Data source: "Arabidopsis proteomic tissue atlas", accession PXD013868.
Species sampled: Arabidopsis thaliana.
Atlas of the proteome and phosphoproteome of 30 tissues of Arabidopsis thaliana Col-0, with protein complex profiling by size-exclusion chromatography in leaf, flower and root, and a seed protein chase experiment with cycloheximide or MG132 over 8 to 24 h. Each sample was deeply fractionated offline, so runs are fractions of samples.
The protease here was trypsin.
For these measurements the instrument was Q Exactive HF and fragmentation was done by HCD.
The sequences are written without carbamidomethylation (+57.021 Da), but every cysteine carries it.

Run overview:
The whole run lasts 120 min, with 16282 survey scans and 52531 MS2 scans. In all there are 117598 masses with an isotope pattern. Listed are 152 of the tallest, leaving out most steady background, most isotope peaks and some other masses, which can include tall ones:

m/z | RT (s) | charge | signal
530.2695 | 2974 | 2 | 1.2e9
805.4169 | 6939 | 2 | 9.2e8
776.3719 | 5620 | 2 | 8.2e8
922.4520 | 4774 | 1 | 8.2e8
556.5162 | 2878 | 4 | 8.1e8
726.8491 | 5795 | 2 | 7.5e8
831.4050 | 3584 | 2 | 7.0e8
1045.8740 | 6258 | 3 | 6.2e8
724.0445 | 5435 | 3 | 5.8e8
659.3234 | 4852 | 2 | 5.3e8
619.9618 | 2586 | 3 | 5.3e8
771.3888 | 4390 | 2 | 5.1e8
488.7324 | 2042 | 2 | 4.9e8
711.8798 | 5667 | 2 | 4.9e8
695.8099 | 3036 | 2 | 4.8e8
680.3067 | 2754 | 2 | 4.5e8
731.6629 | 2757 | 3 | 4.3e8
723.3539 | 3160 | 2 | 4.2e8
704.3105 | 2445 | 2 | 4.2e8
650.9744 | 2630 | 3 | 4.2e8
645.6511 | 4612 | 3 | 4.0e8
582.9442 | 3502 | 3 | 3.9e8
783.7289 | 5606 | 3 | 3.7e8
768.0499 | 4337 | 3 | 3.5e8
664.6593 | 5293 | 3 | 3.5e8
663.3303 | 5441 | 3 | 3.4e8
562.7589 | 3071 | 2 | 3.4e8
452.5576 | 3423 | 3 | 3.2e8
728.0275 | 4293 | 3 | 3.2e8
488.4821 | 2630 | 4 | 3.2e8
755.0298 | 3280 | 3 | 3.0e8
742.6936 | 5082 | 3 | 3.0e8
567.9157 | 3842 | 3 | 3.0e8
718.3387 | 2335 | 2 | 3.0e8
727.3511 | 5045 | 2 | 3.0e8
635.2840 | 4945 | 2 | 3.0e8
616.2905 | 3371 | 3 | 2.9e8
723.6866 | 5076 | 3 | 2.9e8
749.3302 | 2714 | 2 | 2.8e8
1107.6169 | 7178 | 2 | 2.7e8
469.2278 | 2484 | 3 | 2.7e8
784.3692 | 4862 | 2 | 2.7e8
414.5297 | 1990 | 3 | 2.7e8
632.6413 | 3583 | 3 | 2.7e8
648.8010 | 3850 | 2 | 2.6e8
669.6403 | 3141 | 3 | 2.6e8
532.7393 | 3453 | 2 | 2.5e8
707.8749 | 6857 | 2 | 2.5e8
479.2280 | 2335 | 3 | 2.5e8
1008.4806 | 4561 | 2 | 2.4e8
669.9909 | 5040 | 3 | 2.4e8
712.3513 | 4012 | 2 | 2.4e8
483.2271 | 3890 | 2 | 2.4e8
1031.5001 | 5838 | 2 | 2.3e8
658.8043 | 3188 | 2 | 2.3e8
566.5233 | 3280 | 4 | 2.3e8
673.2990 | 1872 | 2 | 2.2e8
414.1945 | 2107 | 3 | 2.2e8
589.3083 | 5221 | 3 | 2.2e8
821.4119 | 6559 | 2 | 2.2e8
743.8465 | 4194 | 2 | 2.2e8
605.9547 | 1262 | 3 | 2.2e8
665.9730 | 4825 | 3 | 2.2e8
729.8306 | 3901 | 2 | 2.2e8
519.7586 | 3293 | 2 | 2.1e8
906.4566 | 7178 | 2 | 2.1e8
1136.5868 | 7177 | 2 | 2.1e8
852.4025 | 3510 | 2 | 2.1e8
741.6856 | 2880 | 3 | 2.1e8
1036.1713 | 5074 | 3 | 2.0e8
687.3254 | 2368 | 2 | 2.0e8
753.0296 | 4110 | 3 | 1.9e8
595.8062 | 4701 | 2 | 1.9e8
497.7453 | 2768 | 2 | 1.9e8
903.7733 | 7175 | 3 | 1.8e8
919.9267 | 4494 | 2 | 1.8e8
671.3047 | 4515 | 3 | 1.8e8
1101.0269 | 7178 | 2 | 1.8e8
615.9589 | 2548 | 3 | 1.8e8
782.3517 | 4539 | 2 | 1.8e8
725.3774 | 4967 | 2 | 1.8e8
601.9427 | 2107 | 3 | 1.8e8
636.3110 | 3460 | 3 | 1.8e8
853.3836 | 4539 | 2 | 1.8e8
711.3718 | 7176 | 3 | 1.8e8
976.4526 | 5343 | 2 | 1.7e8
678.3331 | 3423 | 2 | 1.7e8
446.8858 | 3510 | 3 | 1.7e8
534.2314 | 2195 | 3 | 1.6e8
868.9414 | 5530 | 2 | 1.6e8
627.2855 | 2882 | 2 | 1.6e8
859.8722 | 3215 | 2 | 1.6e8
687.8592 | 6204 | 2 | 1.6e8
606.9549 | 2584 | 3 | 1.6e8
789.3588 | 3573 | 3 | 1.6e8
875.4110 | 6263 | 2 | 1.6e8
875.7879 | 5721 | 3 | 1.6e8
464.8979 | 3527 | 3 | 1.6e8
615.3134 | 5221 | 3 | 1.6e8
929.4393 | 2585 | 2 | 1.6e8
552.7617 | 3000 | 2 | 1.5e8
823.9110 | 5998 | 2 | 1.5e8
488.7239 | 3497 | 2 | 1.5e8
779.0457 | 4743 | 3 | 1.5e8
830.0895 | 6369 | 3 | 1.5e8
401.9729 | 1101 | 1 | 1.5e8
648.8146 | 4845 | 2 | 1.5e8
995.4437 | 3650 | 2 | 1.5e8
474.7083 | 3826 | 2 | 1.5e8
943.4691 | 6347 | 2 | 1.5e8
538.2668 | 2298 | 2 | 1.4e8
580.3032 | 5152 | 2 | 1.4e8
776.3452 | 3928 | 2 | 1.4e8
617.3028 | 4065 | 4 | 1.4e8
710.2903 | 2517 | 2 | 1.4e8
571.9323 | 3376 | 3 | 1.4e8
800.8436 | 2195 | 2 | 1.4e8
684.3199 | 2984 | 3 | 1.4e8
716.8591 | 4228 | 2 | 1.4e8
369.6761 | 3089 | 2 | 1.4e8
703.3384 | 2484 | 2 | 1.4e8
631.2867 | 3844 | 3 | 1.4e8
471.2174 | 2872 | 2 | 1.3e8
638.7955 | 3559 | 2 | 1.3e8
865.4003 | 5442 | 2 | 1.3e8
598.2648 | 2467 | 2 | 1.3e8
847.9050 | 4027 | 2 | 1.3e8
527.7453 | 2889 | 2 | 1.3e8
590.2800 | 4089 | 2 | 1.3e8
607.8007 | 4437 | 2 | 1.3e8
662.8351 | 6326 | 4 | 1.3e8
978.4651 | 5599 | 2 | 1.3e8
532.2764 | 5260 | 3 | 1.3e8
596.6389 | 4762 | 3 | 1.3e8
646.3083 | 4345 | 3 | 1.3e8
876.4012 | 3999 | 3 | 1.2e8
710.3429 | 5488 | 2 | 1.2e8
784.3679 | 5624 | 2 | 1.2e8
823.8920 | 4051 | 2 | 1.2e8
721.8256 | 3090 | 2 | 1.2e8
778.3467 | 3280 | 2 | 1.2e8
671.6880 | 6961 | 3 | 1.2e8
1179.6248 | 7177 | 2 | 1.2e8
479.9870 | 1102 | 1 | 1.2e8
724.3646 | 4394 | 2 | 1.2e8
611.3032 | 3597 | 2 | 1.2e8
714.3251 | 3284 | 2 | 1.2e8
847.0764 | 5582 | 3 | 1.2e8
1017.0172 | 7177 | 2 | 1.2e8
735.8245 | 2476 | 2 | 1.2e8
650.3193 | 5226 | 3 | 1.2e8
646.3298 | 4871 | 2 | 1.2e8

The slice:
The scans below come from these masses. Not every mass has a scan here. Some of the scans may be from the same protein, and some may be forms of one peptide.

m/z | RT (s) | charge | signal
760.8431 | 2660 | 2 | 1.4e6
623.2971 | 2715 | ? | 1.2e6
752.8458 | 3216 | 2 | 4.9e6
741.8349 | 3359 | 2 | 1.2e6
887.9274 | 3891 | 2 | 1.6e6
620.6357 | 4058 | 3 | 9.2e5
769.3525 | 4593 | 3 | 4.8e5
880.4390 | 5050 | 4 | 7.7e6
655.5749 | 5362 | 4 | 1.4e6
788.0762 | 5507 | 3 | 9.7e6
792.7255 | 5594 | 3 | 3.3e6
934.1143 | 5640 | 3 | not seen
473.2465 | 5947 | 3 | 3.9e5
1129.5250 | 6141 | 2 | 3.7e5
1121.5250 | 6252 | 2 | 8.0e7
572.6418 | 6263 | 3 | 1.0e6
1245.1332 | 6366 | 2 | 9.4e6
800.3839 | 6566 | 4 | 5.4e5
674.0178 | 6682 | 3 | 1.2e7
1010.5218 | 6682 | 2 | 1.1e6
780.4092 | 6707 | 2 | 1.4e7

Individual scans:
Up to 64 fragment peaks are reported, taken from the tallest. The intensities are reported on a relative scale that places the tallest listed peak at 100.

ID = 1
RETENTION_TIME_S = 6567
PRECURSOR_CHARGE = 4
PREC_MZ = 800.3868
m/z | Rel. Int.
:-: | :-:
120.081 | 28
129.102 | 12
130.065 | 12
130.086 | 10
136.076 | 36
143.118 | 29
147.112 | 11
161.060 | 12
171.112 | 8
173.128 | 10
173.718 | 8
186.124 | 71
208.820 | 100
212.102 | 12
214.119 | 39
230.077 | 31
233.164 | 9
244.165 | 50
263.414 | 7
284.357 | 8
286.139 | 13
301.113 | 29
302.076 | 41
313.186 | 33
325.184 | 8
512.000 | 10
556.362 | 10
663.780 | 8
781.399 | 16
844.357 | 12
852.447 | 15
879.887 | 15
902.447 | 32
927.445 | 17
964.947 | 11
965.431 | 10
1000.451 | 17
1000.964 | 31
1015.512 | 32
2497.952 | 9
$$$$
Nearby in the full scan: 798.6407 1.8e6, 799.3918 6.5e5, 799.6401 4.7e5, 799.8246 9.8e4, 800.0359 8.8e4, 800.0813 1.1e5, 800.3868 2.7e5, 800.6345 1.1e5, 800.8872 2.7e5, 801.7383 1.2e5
Likeliest peptide: VFGCHSSSVHEEAM(ox)LAIGALAYATGTEFVK
Confidence: good, 90%
From: a variant or close relative of Importin N-terminal domain-containing protein (AXX17_At3g08530, A0A178VBV4)
Annotation: 136.076 [Imm-Y] | 313.186 [int. AIGA] | 1015.512 [y9] | 120.081 [Imm-F] | 1000.451 [b19++] | 781.399 [y7] | 852.447 [y8] | 879.887 [b16++] | 844.357 [b15++] | 129.102 [y1-H2O] | 147.112 [y1] | 964.947 [b18++] | 130.086 [y1-NH3]

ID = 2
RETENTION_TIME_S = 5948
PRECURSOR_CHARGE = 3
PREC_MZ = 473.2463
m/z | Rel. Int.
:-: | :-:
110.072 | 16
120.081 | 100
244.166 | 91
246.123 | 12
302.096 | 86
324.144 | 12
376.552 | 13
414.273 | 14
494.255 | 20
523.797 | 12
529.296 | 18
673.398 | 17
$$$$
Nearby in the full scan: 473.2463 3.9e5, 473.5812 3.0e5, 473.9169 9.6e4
Likeliest peptide: HWGIFTFDGLPK
Confidence: good, 90%
From: Glucan endo-1,3-beta-glucosidase 6 (At5g58090, Q93Z08)
Annotation: 120.081 [Imm-F] | 244.166 [y2] | 494.255 [b4] | 529.296 [y5] | 110.072 [Imm-H] | 414.273 [y4] | 324.144 [b2]

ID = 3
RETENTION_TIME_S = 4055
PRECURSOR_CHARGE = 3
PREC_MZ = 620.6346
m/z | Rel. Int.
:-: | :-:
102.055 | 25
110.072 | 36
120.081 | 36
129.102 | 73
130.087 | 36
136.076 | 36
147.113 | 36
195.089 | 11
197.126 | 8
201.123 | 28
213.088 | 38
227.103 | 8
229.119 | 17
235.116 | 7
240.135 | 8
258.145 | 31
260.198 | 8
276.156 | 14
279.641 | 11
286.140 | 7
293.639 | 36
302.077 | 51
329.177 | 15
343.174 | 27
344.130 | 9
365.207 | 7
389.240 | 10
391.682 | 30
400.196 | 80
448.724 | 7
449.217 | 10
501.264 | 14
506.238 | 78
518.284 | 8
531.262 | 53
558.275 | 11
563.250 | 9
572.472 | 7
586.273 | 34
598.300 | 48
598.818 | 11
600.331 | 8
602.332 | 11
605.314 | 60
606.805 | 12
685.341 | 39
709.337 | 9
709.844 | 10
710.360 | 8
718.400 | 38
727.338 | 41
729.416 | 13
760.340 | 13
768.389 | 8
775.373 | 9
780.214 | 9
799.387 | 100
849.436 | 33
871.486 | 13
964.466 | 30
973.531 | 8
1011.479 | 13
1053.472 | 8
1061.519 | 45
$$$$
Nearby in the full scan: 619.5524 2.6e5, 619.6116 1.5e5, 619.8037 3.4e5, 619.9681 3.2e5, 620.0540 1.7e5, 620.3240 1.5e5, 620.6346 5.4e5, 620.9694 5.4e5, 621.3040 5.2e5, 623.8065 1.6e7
Likeliest peptide: HRYEVNPDMISEIEK
Confidence: firm, 99%
From: CTP synthase (C24_LOCUS12424, A0A5S9XBQ0)
Annotation: 799.387 [b6] | 400.196 [b6++] | 506.238 [b8++] | 129.102 [y1-H2O] | 605.314 [y5] | 531.262 [y9++] | 1061.519 [y9] | 727.338 [b12-H2O++] | 685.341 [b5] | 718.400 [y6] | 213.088 [int. PD] | 110.072 [Imm-H] | 147.113 [y1] | 130.087 [y1-NH3] | 293.639 [b4++] | 136.076 [Imm-Y] | 586.273 [b4] | 849.436 [y7] | 258.145 [y2-H2O] | 391.682 [b6-NH3++] | 964.466 [y8] | 201.123 [int. IS] | 343.174 [b5++] | 102.055 [Imm-E] | 229.119 [b3++] | 276.156 [y2] | 558.275 [a4] | 449.217 [int. RYE] | 389.240 [y3] | 344.130 [int. PDM] | 563.250 [b9-NH3++] | 518.284 [y4] | 448.724 [b7++]

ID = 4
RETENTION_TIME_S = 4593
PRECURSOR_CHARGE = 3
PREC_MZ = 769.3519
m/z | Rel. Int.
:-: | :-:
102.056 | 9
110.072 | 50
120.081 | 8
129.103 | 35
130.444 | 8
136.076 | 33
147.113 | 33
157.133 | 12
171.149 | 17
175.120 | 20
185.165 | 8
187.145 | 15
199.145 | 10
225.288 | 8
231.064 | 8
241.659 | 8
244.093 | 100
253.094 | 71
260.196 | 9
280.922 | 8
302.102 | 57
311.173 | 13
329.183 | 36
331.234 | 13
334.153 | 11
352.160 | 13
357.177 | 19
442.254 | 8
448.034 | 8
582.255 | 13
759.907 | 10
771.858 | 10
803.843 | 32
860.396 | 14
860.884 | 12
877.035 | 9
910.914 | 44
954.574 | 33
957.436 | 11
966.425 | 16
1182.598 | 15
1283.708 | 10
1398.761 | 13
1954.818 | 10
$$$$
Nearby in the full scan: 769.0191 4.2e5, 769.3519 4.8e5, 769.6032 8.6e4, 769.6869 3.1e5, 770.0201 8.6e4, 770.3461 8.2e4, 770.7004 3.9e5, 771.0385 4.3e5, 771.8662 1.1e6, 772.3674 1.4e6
Likeliest peptide: GDAIQTIDM(ox)NQDNHFEEALK at M+1
Confidence: good, 90%
From: Callose synthase 11 (CALS11, Q9S9U0)
Annotation: 244.093 [b3] | 110.072 [Imm-H] | 910.914 [y15++] | 329.183 [a4] | 129.103 [y1-H2O] | 147.113 [y1] | 803.843 [y13++] | 357.177 [b4] | 966.425 [y16-NH3++] | 331.234 [y3] | 260.196 [y2] | 102.056 [Imm-E] | 120.081 [Imm-F]

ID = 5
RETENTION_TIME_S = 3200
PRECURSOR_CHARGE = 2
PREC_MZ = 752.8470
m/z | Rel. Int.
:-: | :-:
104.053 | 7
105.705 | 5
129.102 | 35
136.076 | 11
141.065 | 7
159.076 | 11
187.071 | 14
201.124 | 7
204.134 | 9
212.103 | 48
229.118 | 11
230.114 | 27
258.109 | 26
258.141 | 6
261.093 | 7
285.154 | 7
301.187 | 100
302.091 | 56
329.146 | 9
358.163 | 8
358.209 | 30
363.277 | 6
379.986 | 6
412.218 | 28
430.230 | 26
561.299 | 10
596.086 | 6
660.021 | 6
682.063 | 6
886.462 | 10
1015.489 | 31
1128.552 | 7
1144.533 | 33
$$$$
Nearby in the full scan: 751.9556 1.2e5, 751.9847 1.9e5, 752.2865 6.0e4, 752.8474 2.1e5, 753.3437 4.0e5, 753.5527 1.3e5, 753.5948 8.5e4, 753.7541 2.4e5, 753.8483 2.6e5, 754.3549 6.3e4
Likeliest peptide: ASAMEEDEIVEPGK
Confidence: firm, 99%
From: Probable splicing factor 3A subunit 1 (At1g14650, Q8RXF1)
Annotation: 301.187 [y3] | 212.103 [b3-H2O] | 129.102 [y1-H2O] | 1144.533 [y10] | 1015.489 [y9] | 412.218 [y4-H2O] | 230.114 [b3] | 430.230 [y4] | 229.118 [int. VE] | 159.076 [b2] | 886.462 [y8] | 204.134 [y2] | 358.163 [int. DEI] | 104.053 [Imm-M] | 141.065 [b2-H2O] | 201.124 [int. VE-CO]

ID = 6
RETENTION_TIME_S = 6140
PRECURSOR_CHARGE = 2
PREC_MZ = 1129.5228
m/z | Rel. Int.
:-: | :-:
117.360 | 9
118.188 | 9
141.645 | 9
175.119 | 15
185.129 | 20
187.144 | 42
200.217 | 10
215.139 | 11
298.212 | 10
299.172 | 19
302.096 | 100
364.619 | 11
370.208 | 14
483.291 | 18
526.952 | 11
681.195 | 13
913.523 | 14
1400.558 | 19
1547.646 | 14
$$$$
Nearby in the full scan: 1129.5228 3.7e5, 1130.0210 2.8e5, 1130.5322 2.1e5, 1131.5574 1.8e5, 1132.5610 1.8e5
Likeliest peptide: ALLNALDFSQTNFENEM(ox)ER
Confidence: good, 90%
From: Importin N-terminal domain-containing protein (AXX17_At3g08530, A0A178VBV4)
Annotation: 185.129 [b2] | 299.172 [int. LNA] | 1400.558 [y11] | 483.291 [b5] | 175.119 [y1] | 1547.646 [y12] | 298.212 [b3]

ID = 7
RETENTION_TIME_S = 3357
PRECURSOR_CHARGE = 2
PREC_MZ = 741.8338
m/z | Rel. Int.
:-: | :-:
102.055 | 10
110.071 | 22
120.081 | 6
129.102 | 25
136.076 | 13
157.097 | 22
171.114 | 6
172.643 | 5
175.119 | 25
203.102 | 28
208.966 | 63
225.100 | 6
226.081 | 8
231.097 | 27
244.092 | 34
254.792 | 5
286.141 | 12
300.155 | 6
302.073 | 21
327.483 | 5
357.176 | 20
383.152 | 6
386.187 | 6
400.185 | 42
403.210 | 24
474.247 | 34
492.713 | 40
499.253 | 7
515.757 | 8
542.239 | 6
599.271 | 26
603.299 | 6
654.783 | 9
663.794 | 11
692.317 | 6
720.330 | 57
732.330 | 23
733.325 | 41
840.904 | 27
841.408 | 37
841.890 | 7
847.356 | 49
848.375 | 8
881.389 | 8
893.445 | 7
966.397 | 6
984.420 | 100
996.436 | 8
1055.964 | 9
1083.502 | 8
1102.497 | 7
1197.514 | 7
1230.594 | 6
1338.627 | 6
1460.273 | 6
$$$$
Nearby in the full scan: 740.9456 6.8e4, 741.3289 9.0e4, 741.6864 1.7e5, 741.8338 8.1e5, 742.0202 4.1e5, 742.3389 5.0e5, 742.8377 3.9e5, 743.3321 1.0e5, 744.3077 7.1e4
Likeliest peptide: (carb)-IENVHDEEAPMR
Confidence: good, 90%
From: Probable splicing factor 3A subunit 1 (At1g14650, Q8RXF1)
Annotation: 984.420 [y8] | 847.356 [y7] | 400.185 [b3] | 733.325 [parent-NH3++] | 492.713 [y8++] | 244.092 [int. EN] | 474.247 [y4] | 599.271 [y10++] | 175.119 [y1] | 129.102 [a1] | 403.210 [y3] | 732.330 [y6] | 157.097 [b1] | 110.071 [Imm-H] | 286.141 [b2] | 663.794 [y11++] | 102.055 [Imm-E] | 654.783 [b11++] | 226.081 [int. EN-H2O] | 1083.502 [y9] | 499.253 [b4] | 1197.514 [y10] | 966.397 [y8-H2O] | 603.299 [y5] | 542.239 [y9++] | 383.152 [b3-NH3] | 386.187 [y3-NH3]

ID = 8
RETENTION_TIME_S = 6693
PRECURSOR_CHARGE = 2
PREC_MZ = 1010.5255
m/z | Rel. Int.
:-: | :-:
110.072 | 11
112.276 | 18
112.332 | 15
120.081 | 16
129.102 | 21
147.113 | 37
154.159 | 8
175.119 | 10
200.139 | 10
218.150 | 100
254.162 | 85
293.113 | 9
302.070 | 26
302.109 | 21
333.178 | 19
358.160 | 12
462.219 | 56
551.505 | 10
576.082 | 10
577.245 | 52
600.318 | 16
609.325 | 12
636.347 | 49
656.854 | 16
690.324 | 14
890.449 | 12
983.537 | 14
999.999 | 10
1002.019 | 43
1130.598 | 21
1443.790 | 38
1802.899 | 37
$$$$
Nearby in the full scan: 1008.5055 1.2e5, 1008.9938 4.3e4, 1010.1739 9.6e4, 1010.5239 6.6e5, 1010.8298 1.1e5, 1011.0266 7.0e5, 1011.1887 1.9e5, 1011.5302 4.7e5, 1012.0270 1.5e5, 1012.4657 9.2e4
Likeliest peptide: RPGPIDAYLFSLIDEDAK
Confidence: firm, 99%
From: Glucan endo-1,3-beta-glucosidase 6 (At5g58090, Q93Z08)
Annotation: 218.150 [y2] | 254.162 [b2] | 462.219 [y4] | 577.245 [y5] | 636.347 [b6] | 1002.019 [parent-NH3++] | 1443.790 [b13] | 1802.899 [b16] | 147.113 [y1] | 1130.598 [b10] | 129.102 [y1-H2O] | 333.178 [y3] | 656.854 [b12-H2O++] | 120.081 [Imm-F] | 600.318 [b11-H2O++] | 983.537 [b9] | 690.324 [y6] | 890.449 [y8] | 358.160 [int. IDE] | 609.325 [b11++] | 200.139 [y2-H2O]

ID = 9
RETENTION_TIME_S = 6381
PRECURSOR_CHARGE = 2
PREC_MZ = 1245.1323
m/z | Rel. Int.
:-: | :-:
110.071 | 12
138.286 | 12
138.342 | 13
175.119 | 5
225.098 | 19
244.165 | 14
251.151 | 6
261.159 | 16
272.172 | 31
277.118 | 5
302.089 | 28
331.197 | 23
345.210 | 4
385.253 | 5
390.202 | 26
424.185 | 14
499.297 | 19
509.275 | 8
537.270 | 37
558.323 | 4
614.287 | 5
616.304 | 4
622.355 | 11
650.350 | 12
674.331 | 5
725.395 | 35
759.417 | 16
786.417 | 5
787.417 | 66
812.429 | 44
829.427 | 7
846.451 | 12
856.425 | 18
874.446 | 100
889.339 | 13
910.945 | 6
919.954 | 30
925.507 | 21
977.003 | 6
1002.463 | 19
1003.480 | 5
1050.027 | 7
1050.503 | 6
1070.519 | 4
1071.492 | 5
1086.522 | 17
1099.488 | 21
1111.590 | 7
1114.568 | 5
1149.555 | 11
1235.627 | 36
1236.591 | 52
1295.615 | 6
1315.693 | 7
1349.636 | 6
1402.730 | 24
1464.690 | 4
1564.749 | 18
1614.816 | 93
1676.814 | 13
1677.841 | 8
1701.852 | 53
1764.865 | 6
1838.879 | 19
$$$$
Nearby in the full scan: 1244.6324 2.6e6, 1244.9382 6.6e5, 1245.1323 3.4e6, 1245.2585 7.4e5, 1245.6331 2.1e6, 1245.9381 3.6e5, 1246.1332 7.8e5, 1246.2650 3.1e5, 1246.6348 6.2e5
Likeliest peptide: IFEFLHSPDSGFSVISPENLPR at M+1
Confidence: firm, 99%
From: Importin N-terminal domain-containing protein (AXX17_At3g08530, A0A178VBV4)
Annotation: 874.446 [b7] | 1614.816 [y15] | 787.417 [b6] | 1701.852 [y16] | 812.429 [y7] | 537.270 [b4] | 1235.627 [parent-H2O++] | 725.395 [y6] | 272.172 [y2] | 919.954 [y17++] | 390.202 [b3] | 1402.730 [y13] | 925.507 [y8] | 225.098 [int. HS] | 1838.879 [y17] | 499.297 [y4] | 856.425 [b7-H2O] | 1086.522 [b9] | 759.417 [a6] | 261.159 [b2] | 424.185 [int. FEF] | 1676.814 [b15] | 110.071 [Imm-H] | 846.451 [a7] | 650.350 [b5] | 622.355 [a5] | 509.275 [a4] | 1111.590 [y10] | 1315.693 [y12] | 1050.027 [y19++] | 251.151 [int. LH] | 910.945 [y17-H2O++] | 385.253 [y3] | 1114.568 [y20++] | 175.119 [y1] | 277.118 [int. FE] | 1464.690 [b13]

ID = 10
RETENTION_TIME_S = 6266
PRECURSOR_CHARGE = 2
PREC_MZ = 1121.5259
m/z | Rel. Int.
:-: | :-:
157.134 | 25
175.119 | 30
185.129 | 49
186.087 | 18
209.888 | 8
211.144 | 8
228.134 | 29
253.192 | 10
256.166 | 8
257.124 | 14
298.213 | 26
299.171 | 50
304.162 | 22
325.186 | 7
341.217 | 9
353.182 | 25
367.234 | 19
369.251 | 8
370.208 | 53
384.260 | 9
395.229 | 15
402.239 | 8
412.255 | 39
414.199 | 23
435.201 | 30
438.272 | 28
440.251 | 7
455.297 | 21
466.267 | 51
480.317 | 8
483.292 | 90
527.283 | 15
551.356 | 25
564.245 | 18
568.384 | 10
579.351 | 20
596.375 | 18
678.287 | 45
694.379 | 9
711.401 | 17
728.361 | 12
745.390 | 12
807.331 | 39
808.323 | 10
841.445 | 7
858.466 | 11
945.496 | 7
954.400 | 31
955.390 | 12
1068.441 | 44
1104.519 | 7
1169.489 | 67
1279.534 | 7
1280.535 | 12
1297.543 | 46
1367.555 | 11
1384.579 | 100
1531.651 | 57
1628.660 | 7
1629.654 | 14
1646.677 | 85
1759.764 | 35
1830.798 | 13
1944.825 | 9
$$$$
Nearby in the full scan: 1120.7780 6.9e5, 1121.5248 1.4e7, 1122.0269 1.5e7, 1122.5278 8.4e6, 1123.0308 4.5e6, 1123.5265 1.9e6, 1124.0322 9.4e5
Against scan 6, the neutral mass is about 15.99 Da lighter. Shared peaks include scan 6's b2, b3, b5 and y1. Shifted by that mass: scan 6's y11 to 1384.579, y12 to 1531.651.
Likeliest peptide: ALLNALDFSQTNFENEMER
Confidence: firm, 99%
From: Importin N-terminal domain-containing protein (AXX17_At3g08530, A0A178VBV4)
Annotation: 1384.579 [y11] | 483.292 [b5] | 1646.677 [y13] | 1169.489 [y9] | 1531.651 [y12] | 466.267 [b5-NH3] | 299.171 [int. LNA] | 185.129 [b2] | 1297.543 [y10] | 678.287 [y5] | 1068.441 [y8] | 807.331 [y6] | 412.255 [b4] | 1759.764 [y14] | 954.400 [y7] | 435.201 [y3] | 175.119 [y1] | 228.134 [int. LN] | 298.213 [b3] | 157.134 [a2] | 414.199 [int. NALD] | 304.162 [y2] | 455.297 [a5] | 579.351 [b6-NH3] | 186.087 [int. NA] | 564.245 [y4] | 596.375 [b6] | 711.401 [b7] | 395.229 [b4-NH3] | 1629.654 [y13-NH3] | 1830.798 [y15] | 1367.555 [y11-NH3] | 858.466 [b8] | 568.384 [a6] | 341.217 [int. LLN] | 1944.825 [y16] | 694.379 [b7-NH3] | 384.260 [a4] | 945.496 [b9] | 841.445 [b8-NH3] | 1279.534 [y10-H2O] | 1628.660 [y13-H2O]

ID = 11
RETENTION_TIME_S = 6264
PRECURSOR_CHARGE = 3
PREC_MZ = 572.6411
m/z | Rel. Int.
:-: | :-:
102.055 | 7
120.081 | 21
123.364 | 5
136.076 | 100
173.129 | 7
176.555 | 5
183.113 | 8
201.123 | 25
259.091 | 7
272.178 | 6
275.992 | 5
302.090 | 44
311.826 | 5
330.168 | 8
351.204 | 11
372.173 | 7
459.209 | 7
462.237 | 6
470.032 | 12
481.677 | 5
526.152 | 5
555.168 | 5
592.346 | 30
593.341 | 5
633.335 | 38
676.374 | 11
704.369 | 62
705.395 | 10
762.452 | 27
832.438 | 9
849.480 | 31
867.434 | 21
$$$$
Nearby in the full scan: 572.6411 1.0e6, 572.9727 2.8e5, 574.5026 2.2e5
Likeliest peptide: RSIFEAYSGILQGFK
Confidence: good, 90%
From: Importin N-terminal domain-containing protein (AXX17_At3g08530, A0A178VBV4)
Annotation: 136.076 [Imm-Y] | 704.369 [b6] | 633.335 [b5] | 849.480 [y8] | 592.346 [y5] | 762.452 [y7] | 201.123 [int. SI] | 120.081 [Imm-F] | 867.434 [b7] | 351.204 [y3] | 676.374 [a6] | 183.113 [int. SI-H2O] | 173.129 [int. SI-CO] | 102.055 [Imm-E] | 462.237 [y4-NH3]

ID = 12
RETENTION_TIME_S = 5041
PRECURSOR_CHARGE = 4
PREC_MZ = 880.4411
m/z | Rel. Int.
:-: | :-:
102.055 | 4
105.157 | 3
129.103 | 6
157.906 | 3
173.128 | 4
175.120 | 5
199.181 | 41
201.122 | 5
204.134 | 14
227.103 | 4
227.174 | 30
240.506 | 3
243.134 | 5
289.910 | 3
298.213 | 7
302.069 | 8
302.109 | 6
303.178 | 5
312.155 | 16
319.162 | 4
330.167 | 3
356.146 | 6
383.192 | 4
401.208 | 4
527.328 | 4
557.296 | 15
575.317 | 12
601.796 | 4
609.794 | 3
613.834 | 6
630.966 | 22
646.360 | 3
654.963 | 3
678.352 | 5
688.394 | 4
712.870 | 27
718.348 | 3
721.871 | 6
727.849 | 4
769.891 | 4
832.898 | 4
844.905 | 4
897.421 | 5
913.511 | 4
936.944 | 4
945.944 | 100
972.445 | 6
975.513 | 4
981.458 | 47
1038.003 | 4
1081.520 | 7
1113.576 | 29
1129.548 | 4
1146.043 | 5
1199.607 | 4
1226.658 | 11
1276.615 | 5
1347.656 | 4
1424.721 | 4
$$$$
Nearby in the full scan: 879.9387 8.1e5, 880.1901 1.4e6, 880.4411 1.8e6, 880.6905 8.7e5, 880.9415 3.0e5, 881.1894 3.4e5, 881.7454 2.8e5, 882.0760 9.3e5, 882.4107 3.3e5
Likeliest peptide: LIATQKEEEALESIAPEETSAECGEILKQDGK at M+2
Confidence: firm, 99%
From: Polyribonucleotide nucleotidyltransferase 2, mitochondrial (PNP2, Q9S7G6)
Annotation: 945.944 [y17++] | 981.458 [y18++] | 199.181 [a2] | 227.174 [b2] | 1113.576 [b10] | 712.870 [b13-H2O++] | 630.966 [y17+++] | 312.155 [int. LES-H2O] | 557.296 [b10++] | 204.134 [y2] | 575.317 [y5] | 1226.658 [b11] | 298.213 [b3] | 1081.520 [y20++] | 129.103 [y1-H2O] | 613.834 [b11++] | 356.146 [int. PEE] | 721.871 [b13++] | 972.445 [y18-H2O++] | 243.134 [int. LE] | 1146.043 [y21++] | 678.352 [b12++] | 201.122 [int. SI] | 897.421 [y16++] | 1276.615 [y11] | 383.192 [y10+++] | 227.103 [int. PE] | 102.055 [Imm-E] | 1129.548 [y10-H2O] | 688.394 [y6] | 832.898 [y15++] | 1347.656 [y12] | 173.128 [int. SI-CO] | 1424.721 [b13-H2O] | 1038.003 [y19++] | 769.891 [b14-NH3++] | 936.944 [y17-H2O++] | 913.511 [b8] | 319.162 [y3] | 527.328 [b5] | 330.167 [int. LES]

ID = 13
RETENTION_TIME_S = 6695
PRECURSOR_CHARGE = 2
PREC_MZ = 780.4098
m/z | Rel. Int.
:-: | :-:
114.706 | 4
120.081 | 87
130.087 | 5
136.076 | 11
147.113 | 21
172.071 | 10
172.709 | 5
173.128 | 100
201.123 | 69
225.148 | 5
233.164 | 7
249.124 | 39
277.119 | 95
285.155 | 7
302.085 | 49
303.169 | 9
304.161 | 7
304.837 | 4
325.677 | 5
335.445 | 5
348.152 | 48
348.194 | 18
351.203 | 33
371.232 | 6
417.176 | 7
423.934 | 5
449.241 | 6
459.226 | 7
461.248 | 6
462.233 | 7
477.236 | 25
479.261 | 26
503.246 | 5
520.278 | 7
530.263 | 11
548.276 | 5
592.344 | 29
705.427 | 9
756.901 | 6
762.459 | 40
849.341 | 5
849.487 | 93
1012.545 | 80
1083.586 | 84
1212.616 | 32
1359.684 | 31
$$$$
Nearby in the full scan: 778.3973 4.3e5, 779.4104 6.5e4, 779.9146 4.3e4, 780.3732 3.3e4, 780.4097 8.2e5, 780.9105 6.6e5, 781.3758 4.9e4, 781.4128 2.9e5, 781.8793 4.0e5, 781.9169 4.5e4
Relative to scan 11, the neutral mass is about 156.10 Da lighter. Recurring here: that scan's y3, y5, y7 and y8. Moved by the same mass: that scan's b5 to 477.236 (b4 here), b6 to 548.276 (b5 here).
Likeliest peptide: SIFEAYSGILQGFK
Confidence: firm, 99%
From: Importin N-terminal domain-containing protein (AXX17_At3g08530, A0A178VBV4)
Annotation: 173.128 [a2] | 277.119 [int. FE] | 849.487 [y8] | 120.081 [Imm-F] | 1083.586 [y10] | 1012.545 [y9] | 201.123 [b2] | 762.459 [y7] | 249.124 [int. FE-CO] | 351.203 [y3] | 1212.616 [y11] | 1359.684 [y12] | 592.344 [y5] | 479.261 [y4] | 477.236 [b4] | 147.113 [y1] | 348.194 [b3] | 136.076 [Imm-Y] | 530.263 [b5-H2O] | 705.427 [y6] | 520.278 [a5] | 462.233 [y4-NH3] | 459.226 [b4-H2O] | 449.241 [a4] | 461.248 [y4-H2O] | 130.087 [y1-NH3] | 548.276 [b5]

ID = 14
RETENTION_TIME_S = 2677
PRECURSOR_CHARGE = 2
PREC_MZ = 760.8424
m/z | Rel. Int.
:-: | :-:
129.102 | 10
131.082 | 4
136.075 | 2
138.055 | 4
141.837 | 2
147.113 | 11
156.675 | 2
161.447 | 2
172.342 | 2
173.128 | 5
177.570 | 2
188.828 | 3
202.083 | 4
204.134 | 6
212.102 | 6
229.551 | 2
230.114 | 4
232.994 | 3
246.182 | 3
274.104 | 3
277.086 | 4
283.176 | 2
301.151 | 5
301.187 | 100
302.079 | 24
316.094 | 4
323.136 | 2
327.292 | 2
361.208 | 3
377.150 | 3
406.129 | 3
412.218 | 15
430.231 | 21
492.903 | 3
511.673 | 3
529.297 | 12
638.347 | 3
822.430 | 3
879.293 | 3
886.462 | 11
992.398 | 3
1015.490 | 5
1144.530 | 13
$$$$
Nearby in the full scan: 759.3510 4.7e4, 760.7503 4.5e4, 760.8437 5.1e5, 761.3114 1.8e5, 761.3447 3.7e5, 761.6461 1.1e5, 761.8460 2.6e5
Relative to scan 5, this peptide measures about 15.99 Da heavier. Shared peaks include that scan's b3, y2, y3, y4, y8, y9 and y10.
Likeliest peptide: ASAM(ox)EEDEIVEPGK
Confidence: firm, 99%
From: Probable splicing factor 3A subunit 1 (At1g14650, Q8RXF1)
Annotation: 301.187 [y3] | 430.231 [y4] | 412.218 [y4-H2O] | 1144.530 [y10] | 529.297 [y5] | 147.113 [y1] | 886.462 [y8] | 129.102 [y1-H2O] | 204.134 [y2] | 212.102 [b3-H2O] | 1015.490 [y9] | 131.082 [a2] | 230.114 [b3] | 277.086 [int. M(ox)E] | 377.150 [b4] | 992.398 [b9] | 406.129 [int. M(ox)EE] | 879.293 [b8] | 283.176 [y3-H2O]

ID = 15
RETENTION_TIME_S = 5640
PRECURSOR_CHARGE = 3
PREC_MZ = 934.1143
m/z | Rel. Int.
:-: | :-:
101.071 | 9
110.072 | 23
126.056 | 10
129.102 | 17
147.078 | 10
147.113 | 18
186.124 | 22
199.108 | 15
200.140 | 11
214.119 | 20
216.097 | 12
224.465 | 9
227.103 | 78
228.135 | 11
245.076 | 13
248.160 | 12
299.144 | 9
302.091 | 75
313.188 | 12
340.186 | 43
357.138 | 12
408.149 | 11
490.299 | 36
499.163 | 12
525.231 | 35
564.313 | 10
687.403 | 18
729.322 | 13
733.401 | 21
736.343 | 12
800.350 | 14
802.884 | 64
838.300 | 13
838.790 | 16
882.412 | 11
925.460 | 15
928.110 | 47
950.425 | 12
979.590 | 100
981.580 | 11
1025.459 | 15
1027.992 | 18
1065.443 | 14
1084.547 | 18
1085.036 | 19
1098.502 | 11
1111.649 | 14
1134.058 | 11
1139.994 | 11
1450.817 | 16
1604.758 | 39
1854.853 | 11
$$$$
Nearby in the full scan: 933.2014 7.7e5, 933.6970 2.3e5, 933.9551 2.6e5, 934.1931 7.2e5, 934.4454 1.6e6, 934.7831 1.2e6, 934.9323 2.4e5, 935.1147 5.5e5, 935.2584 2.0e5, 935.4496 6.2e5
Likeliest peptide: QSASCVLALEHPPVFVDSWGETNEK
Confidence: good, 90%
From: Small-subunit processome Utp12 domain-containing protein (AXX17_At5g10940, A0A178UCI2)
Annotation: 802.884 [y14++] | 928.110 [parent-H2O+++] | 1604.758 [y14] | 110.072 [Imm-H] | 147.113 [y1] | 1027.992 [y18++] | 1084.547 [y19++] | 129.102 [y1-H2O] | 1065.443 [y9] | 800.350 [b8-NH3] | 729.322 [b7-NH3] | 357.138 [b4-NH3] | 950.425 [y8] | 216.097 [b2] | 1134.058 [y20++] | 101.071 [a1]

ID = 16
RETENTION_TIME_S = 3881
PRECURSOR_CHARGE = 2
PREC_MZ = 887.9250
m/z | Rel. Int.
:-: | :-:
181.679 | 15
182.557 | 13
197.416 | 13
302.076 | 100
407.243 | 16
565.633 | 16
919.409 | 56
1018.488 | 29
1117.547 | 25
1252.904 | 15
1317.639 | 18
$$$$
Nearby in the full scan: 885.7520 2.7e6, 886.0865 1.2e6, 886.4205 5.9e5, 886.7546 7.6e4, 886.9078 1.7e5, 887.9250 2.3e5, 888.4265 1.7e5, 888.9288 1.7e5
Likeliest peptide: QAEESIVVSGEDEVAGR
Confidence: good, 90%
From: Auxin transporter-like protein 1 (LAX1, Q9LFB2)
Annotation: 919.409 [y9] | 1018.488 [y10] | 1117.547 [y11] | 1317.639 [y13]

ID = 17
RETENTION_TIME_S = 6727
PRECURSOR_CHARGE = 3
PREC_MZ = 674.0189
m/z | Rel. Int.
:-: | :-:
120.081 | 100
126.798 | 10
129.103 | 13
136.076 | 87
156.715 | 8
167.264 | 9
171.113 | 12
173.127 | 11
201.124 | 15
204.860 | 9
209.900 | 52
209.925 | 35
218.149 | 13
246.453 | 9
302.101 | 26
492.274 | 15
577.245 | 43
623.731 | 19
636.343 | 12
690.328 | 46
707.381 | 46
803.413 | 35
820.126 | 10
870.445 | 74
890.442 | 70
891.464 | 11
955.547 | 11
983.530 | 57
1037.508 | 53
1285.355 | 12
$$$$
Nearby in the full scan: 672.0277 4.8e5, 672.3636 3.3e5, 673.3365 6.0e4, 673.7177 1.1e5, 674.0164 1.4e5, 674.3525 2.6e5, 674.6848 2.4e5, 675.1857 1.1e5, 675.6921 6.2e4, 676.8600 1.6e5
Same neutral mass as scan 8, in a different charge state. The peaks in common include scan 8's b6, b9, y2, y5, y6 and y8.
Likeliest peptide: RPGPIDAYLFSLIDEDAK
Confidence: firm, 99%
From: Glucan endo-1,3-beta-glucosidase 6 (At5g58090, Q93Z08)
Annotation: 120.081 [Imm-F] | 136.076 [Imm-Y] | 870.445 [b8] | 890.442 [y8] | 983.530 [b9] | 1037.508 [y9] | 707.381 [b7] | 690.328 [y6] | 577.245 [y5] | 803.413 [y7] | 201.124 [y2-NH3] | 129.103 [y1-H2O] | 218.149 [y2] | 636.343 [b6]

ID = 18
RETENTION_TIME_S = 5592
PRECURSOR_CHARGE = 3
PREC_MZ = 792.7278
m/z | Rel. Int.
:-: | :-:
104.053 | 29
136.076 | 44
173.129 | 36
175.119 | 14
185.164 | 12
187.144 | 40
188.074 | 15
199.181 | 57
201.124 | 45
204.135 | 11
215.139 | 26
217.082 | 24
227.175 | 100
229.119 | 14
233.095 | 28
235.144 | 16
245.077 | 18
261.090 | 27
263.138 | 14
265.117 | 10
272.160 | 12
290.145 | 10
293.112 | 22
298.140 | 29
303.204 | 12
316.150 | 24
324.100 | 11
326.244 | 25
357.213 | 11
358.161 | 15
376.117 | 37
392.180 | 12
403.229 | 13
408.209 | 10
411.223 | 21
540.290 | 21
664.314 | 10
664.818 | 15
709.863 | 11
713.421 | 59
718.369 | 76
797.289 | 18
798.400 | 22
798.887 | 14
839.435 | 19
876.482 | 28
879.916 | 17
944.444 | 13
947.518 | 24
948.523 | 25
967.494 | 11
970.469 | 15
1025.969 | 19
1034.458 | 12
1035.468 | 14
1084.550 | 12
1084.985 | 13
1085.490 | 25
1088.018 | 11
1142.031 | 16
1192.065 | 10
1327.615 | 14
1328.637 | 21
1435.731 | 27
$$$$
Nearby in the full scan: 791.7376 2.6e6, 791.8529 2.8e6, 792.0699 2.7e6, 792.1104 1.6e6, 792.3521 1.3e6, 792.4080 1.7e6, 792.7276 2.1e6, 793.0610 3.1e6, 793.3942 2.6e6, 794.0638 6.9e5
Likeliest peptide: LLVYEYCPNGSLQDALHLDR
Confidence: firm, 99%
From: Protein STRUBBELIG (SUB, Q8RWZ1)
Annotation: 227.175 [b2] | 718.369 [y13++] | 199.181 [a2] | 136.076 [Imm-Y] | 1435.731 [y13] | 326.244 [b3] | 540.290 [y4] | 839.435 [y7] | 1025.969 [y17++] | 879.916 [y15++] | 175.119 [y1] | 944.444 [y16++] | 403.229 [y3] | 392.180 [int. VYE] | 967.494 [y8] | 290.145 [y2]

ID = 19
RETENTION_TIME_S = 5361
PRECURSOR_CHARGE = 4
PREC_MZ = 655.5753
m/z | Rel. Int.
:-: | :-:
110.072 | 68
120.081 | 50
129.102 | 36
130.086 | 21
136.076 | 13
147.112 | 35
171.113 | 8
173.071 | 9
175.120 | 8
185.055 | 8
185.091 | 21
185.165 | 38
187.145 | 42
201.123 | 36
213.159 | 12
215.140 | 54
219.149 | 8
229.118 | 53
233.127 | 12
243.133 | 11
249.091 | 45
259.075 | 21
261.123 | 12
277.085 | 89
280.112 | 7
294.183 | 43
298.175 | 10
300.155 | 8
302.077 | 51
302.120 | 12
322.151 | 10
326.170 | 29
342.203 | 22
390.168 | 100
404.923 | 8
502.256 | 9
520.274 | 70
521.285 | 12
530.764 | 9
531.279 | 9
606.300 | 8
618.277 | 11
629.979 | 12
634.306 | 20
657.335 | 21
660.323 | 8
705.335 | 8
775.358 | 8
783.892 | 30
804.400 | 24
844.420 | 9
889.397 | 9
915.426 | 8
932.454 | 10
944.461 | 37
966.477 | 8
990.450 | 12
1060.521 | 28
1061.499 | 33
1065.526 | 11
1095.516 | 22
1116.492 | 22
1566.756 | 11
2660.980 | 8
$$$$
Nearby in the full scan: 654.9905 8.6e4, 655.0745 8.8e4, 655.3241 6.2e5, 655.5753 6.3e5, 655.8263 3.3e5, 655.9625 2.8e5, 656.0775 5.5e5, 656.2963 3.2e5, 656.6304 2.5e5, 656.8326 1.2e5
Likeliest peptide: M(ox)EIVELPSHPYFVGAQFHPEFK at M+1
Confidence: firm, 99%
From: CTP synthase (C24_LOCUS12424, A0A5S9XBQ0)
Annotation: 390.168 [b3] | 277.085 [b2] | 520.274 [y4] | 110.072 [Imm-H] | 215.140 [int. EI-CO] | 229.118 [int. VE] | 120.081 [Imm-F] | 249.091 [a2] | 294.183 [y2] | 185.165 [int. IV-CO] | 944.461 [y16++] | 129.102 [y1-H2O] | 201.123 [int. VE-CO] | 147.112 [y1] | 783.892 [y13++] | 326.170 [b3-CH4SO] | 1060.521 [y9] | 804.400 [y6] | 342.203 [int. EIV] | 657.335 [y5] | 185.091 [int. PS] | 259.075 [b2-H2O] | 130.086 [y1-NH3] | 136.076 [Imm-Y] | 629.979 [y16+++] | 261.123 [int. PY] | 233.127 [int. PY-CO] | 213.159 [int. IV] | 618.277 [b5] | 1065.526 [y18++] | 1566.756 [y13] | 243.133 [int. EI] | 322.151 [int. PSH] | 932.454 [y7] | 298.175 [int. LPS] | 502.256 [y8++] | 530.764 [y9++] | 915.426 [y7-NH3]

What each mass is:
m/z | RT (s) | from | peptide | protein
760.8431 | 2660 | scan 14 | ASAM(ox)EEDEIVEPGK | At1g14650
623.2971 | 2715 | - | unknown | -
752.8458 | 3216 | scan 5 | ASAMEEDEIVEPGK | At1g14650
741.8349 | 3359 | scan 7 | (carb)-IENVHDEEAPMR | At1g14650
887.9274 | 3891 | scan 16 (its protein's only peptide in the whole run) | QAEESIVVSGEDEVAGR | LAX1 (rests on one peptide)
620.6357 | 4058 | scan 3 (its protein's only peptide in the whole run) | HRYEVNPDMISEIEK | CTP synthase (A0A5S9XBQ0) (rests on one peptide)
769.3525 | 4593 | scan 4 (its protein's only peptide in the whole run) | GDAIQTIDM(ox)NQDNHFEEALK at M+1 | CALS11 (rests on one peptide)
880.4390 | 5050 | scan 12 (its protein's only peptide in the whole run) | LIATQKEEEALESIAPEETSAECGEILKQDGK at M+2 | PNP2 (rests on one peptide)
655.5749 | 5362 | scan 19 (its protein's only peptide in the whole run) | M(ox)EIVELPSHPYFVGAQFHPEFK at M+1 | CTP synthase (A0A5S9XBQ0) (rests on one peptide)
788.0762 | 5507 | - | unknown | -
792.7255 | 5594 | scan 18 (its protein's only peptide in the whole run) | LLVYEYCPNGSLQDALHLDR | SUB (rests on one peptide)
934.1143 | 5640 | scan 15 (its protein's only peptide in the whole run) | QSASCVLALEHPPVFVDSWGETNEK | Small-subunit processome Utp12 domain-containing protein (A0A178UCI2) (rests on one peptide)
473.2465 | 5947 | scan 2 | HWGIFTFDGLPK | At5g58090
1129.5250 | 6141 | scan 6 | ALLNALDFSQTNFENEM(ox)ER | Importin N-terminal domain-containing protein (A0A178VBV4)
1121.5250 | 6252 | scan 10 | ALLNALDFSQTNFENEMER | Importin N-terminal domain-containing protein (A0A178VBV4)
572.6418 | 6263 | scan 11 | RSIFEAYSGILQGFK | Importin N-terminal domain-containing protein (A0A178VBV4)
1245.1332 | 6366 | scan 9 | IFEFLHSPDSGFSVISPENLPR at M+1 | Importin N-terminal domain-containing protein (A0A178VBV4)
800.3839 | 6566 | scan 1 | VFGCHSSSVHEEAM(ox)LAIGALAYATGTEFVK | a variant or close relative of Importin N-terminal domain-containing protein (A0A178VBV4)
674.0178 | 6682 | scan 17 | RPGPIDAYLFSLIDEDAK | At5g58090
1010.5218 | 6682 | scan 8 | RPGPIDAYLFSLIDEDAK | At5g58090
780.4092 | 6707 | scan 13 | SIFEAYSGILQGFK | Importin N-terminal domain-containing protein (A0A178VBV4)

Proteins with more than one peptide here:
- Scans 1, 6, 9, 10, 11 and 13: 5 peptides of Importin N-terminal domain-containing protein (AXX17_At3g08530, A0A178VBV4) or of its close relatives.
- Scans 2, 8 and 17: 2 peptides of Glucan endo-1,3-beta-glucosidase 6 (At5g58090, Q93Z08). These scans cover residues 298-315 and 325-336 of its 477 residues.
- Scans 3 and 19: 2 peptides of CTP synthase (C24_LOCUS12424, A0A5S9XBQ0). These scans cover residues 491-505 and 520-541 of its 604 residues.
- Scans 5, 7 and 14: 2 peptides of Probable splicing factor 3A subunit 1 (At1g14650, Q8RXF1). These scans cover residues 337-350 and 379-390 of its 785 residues.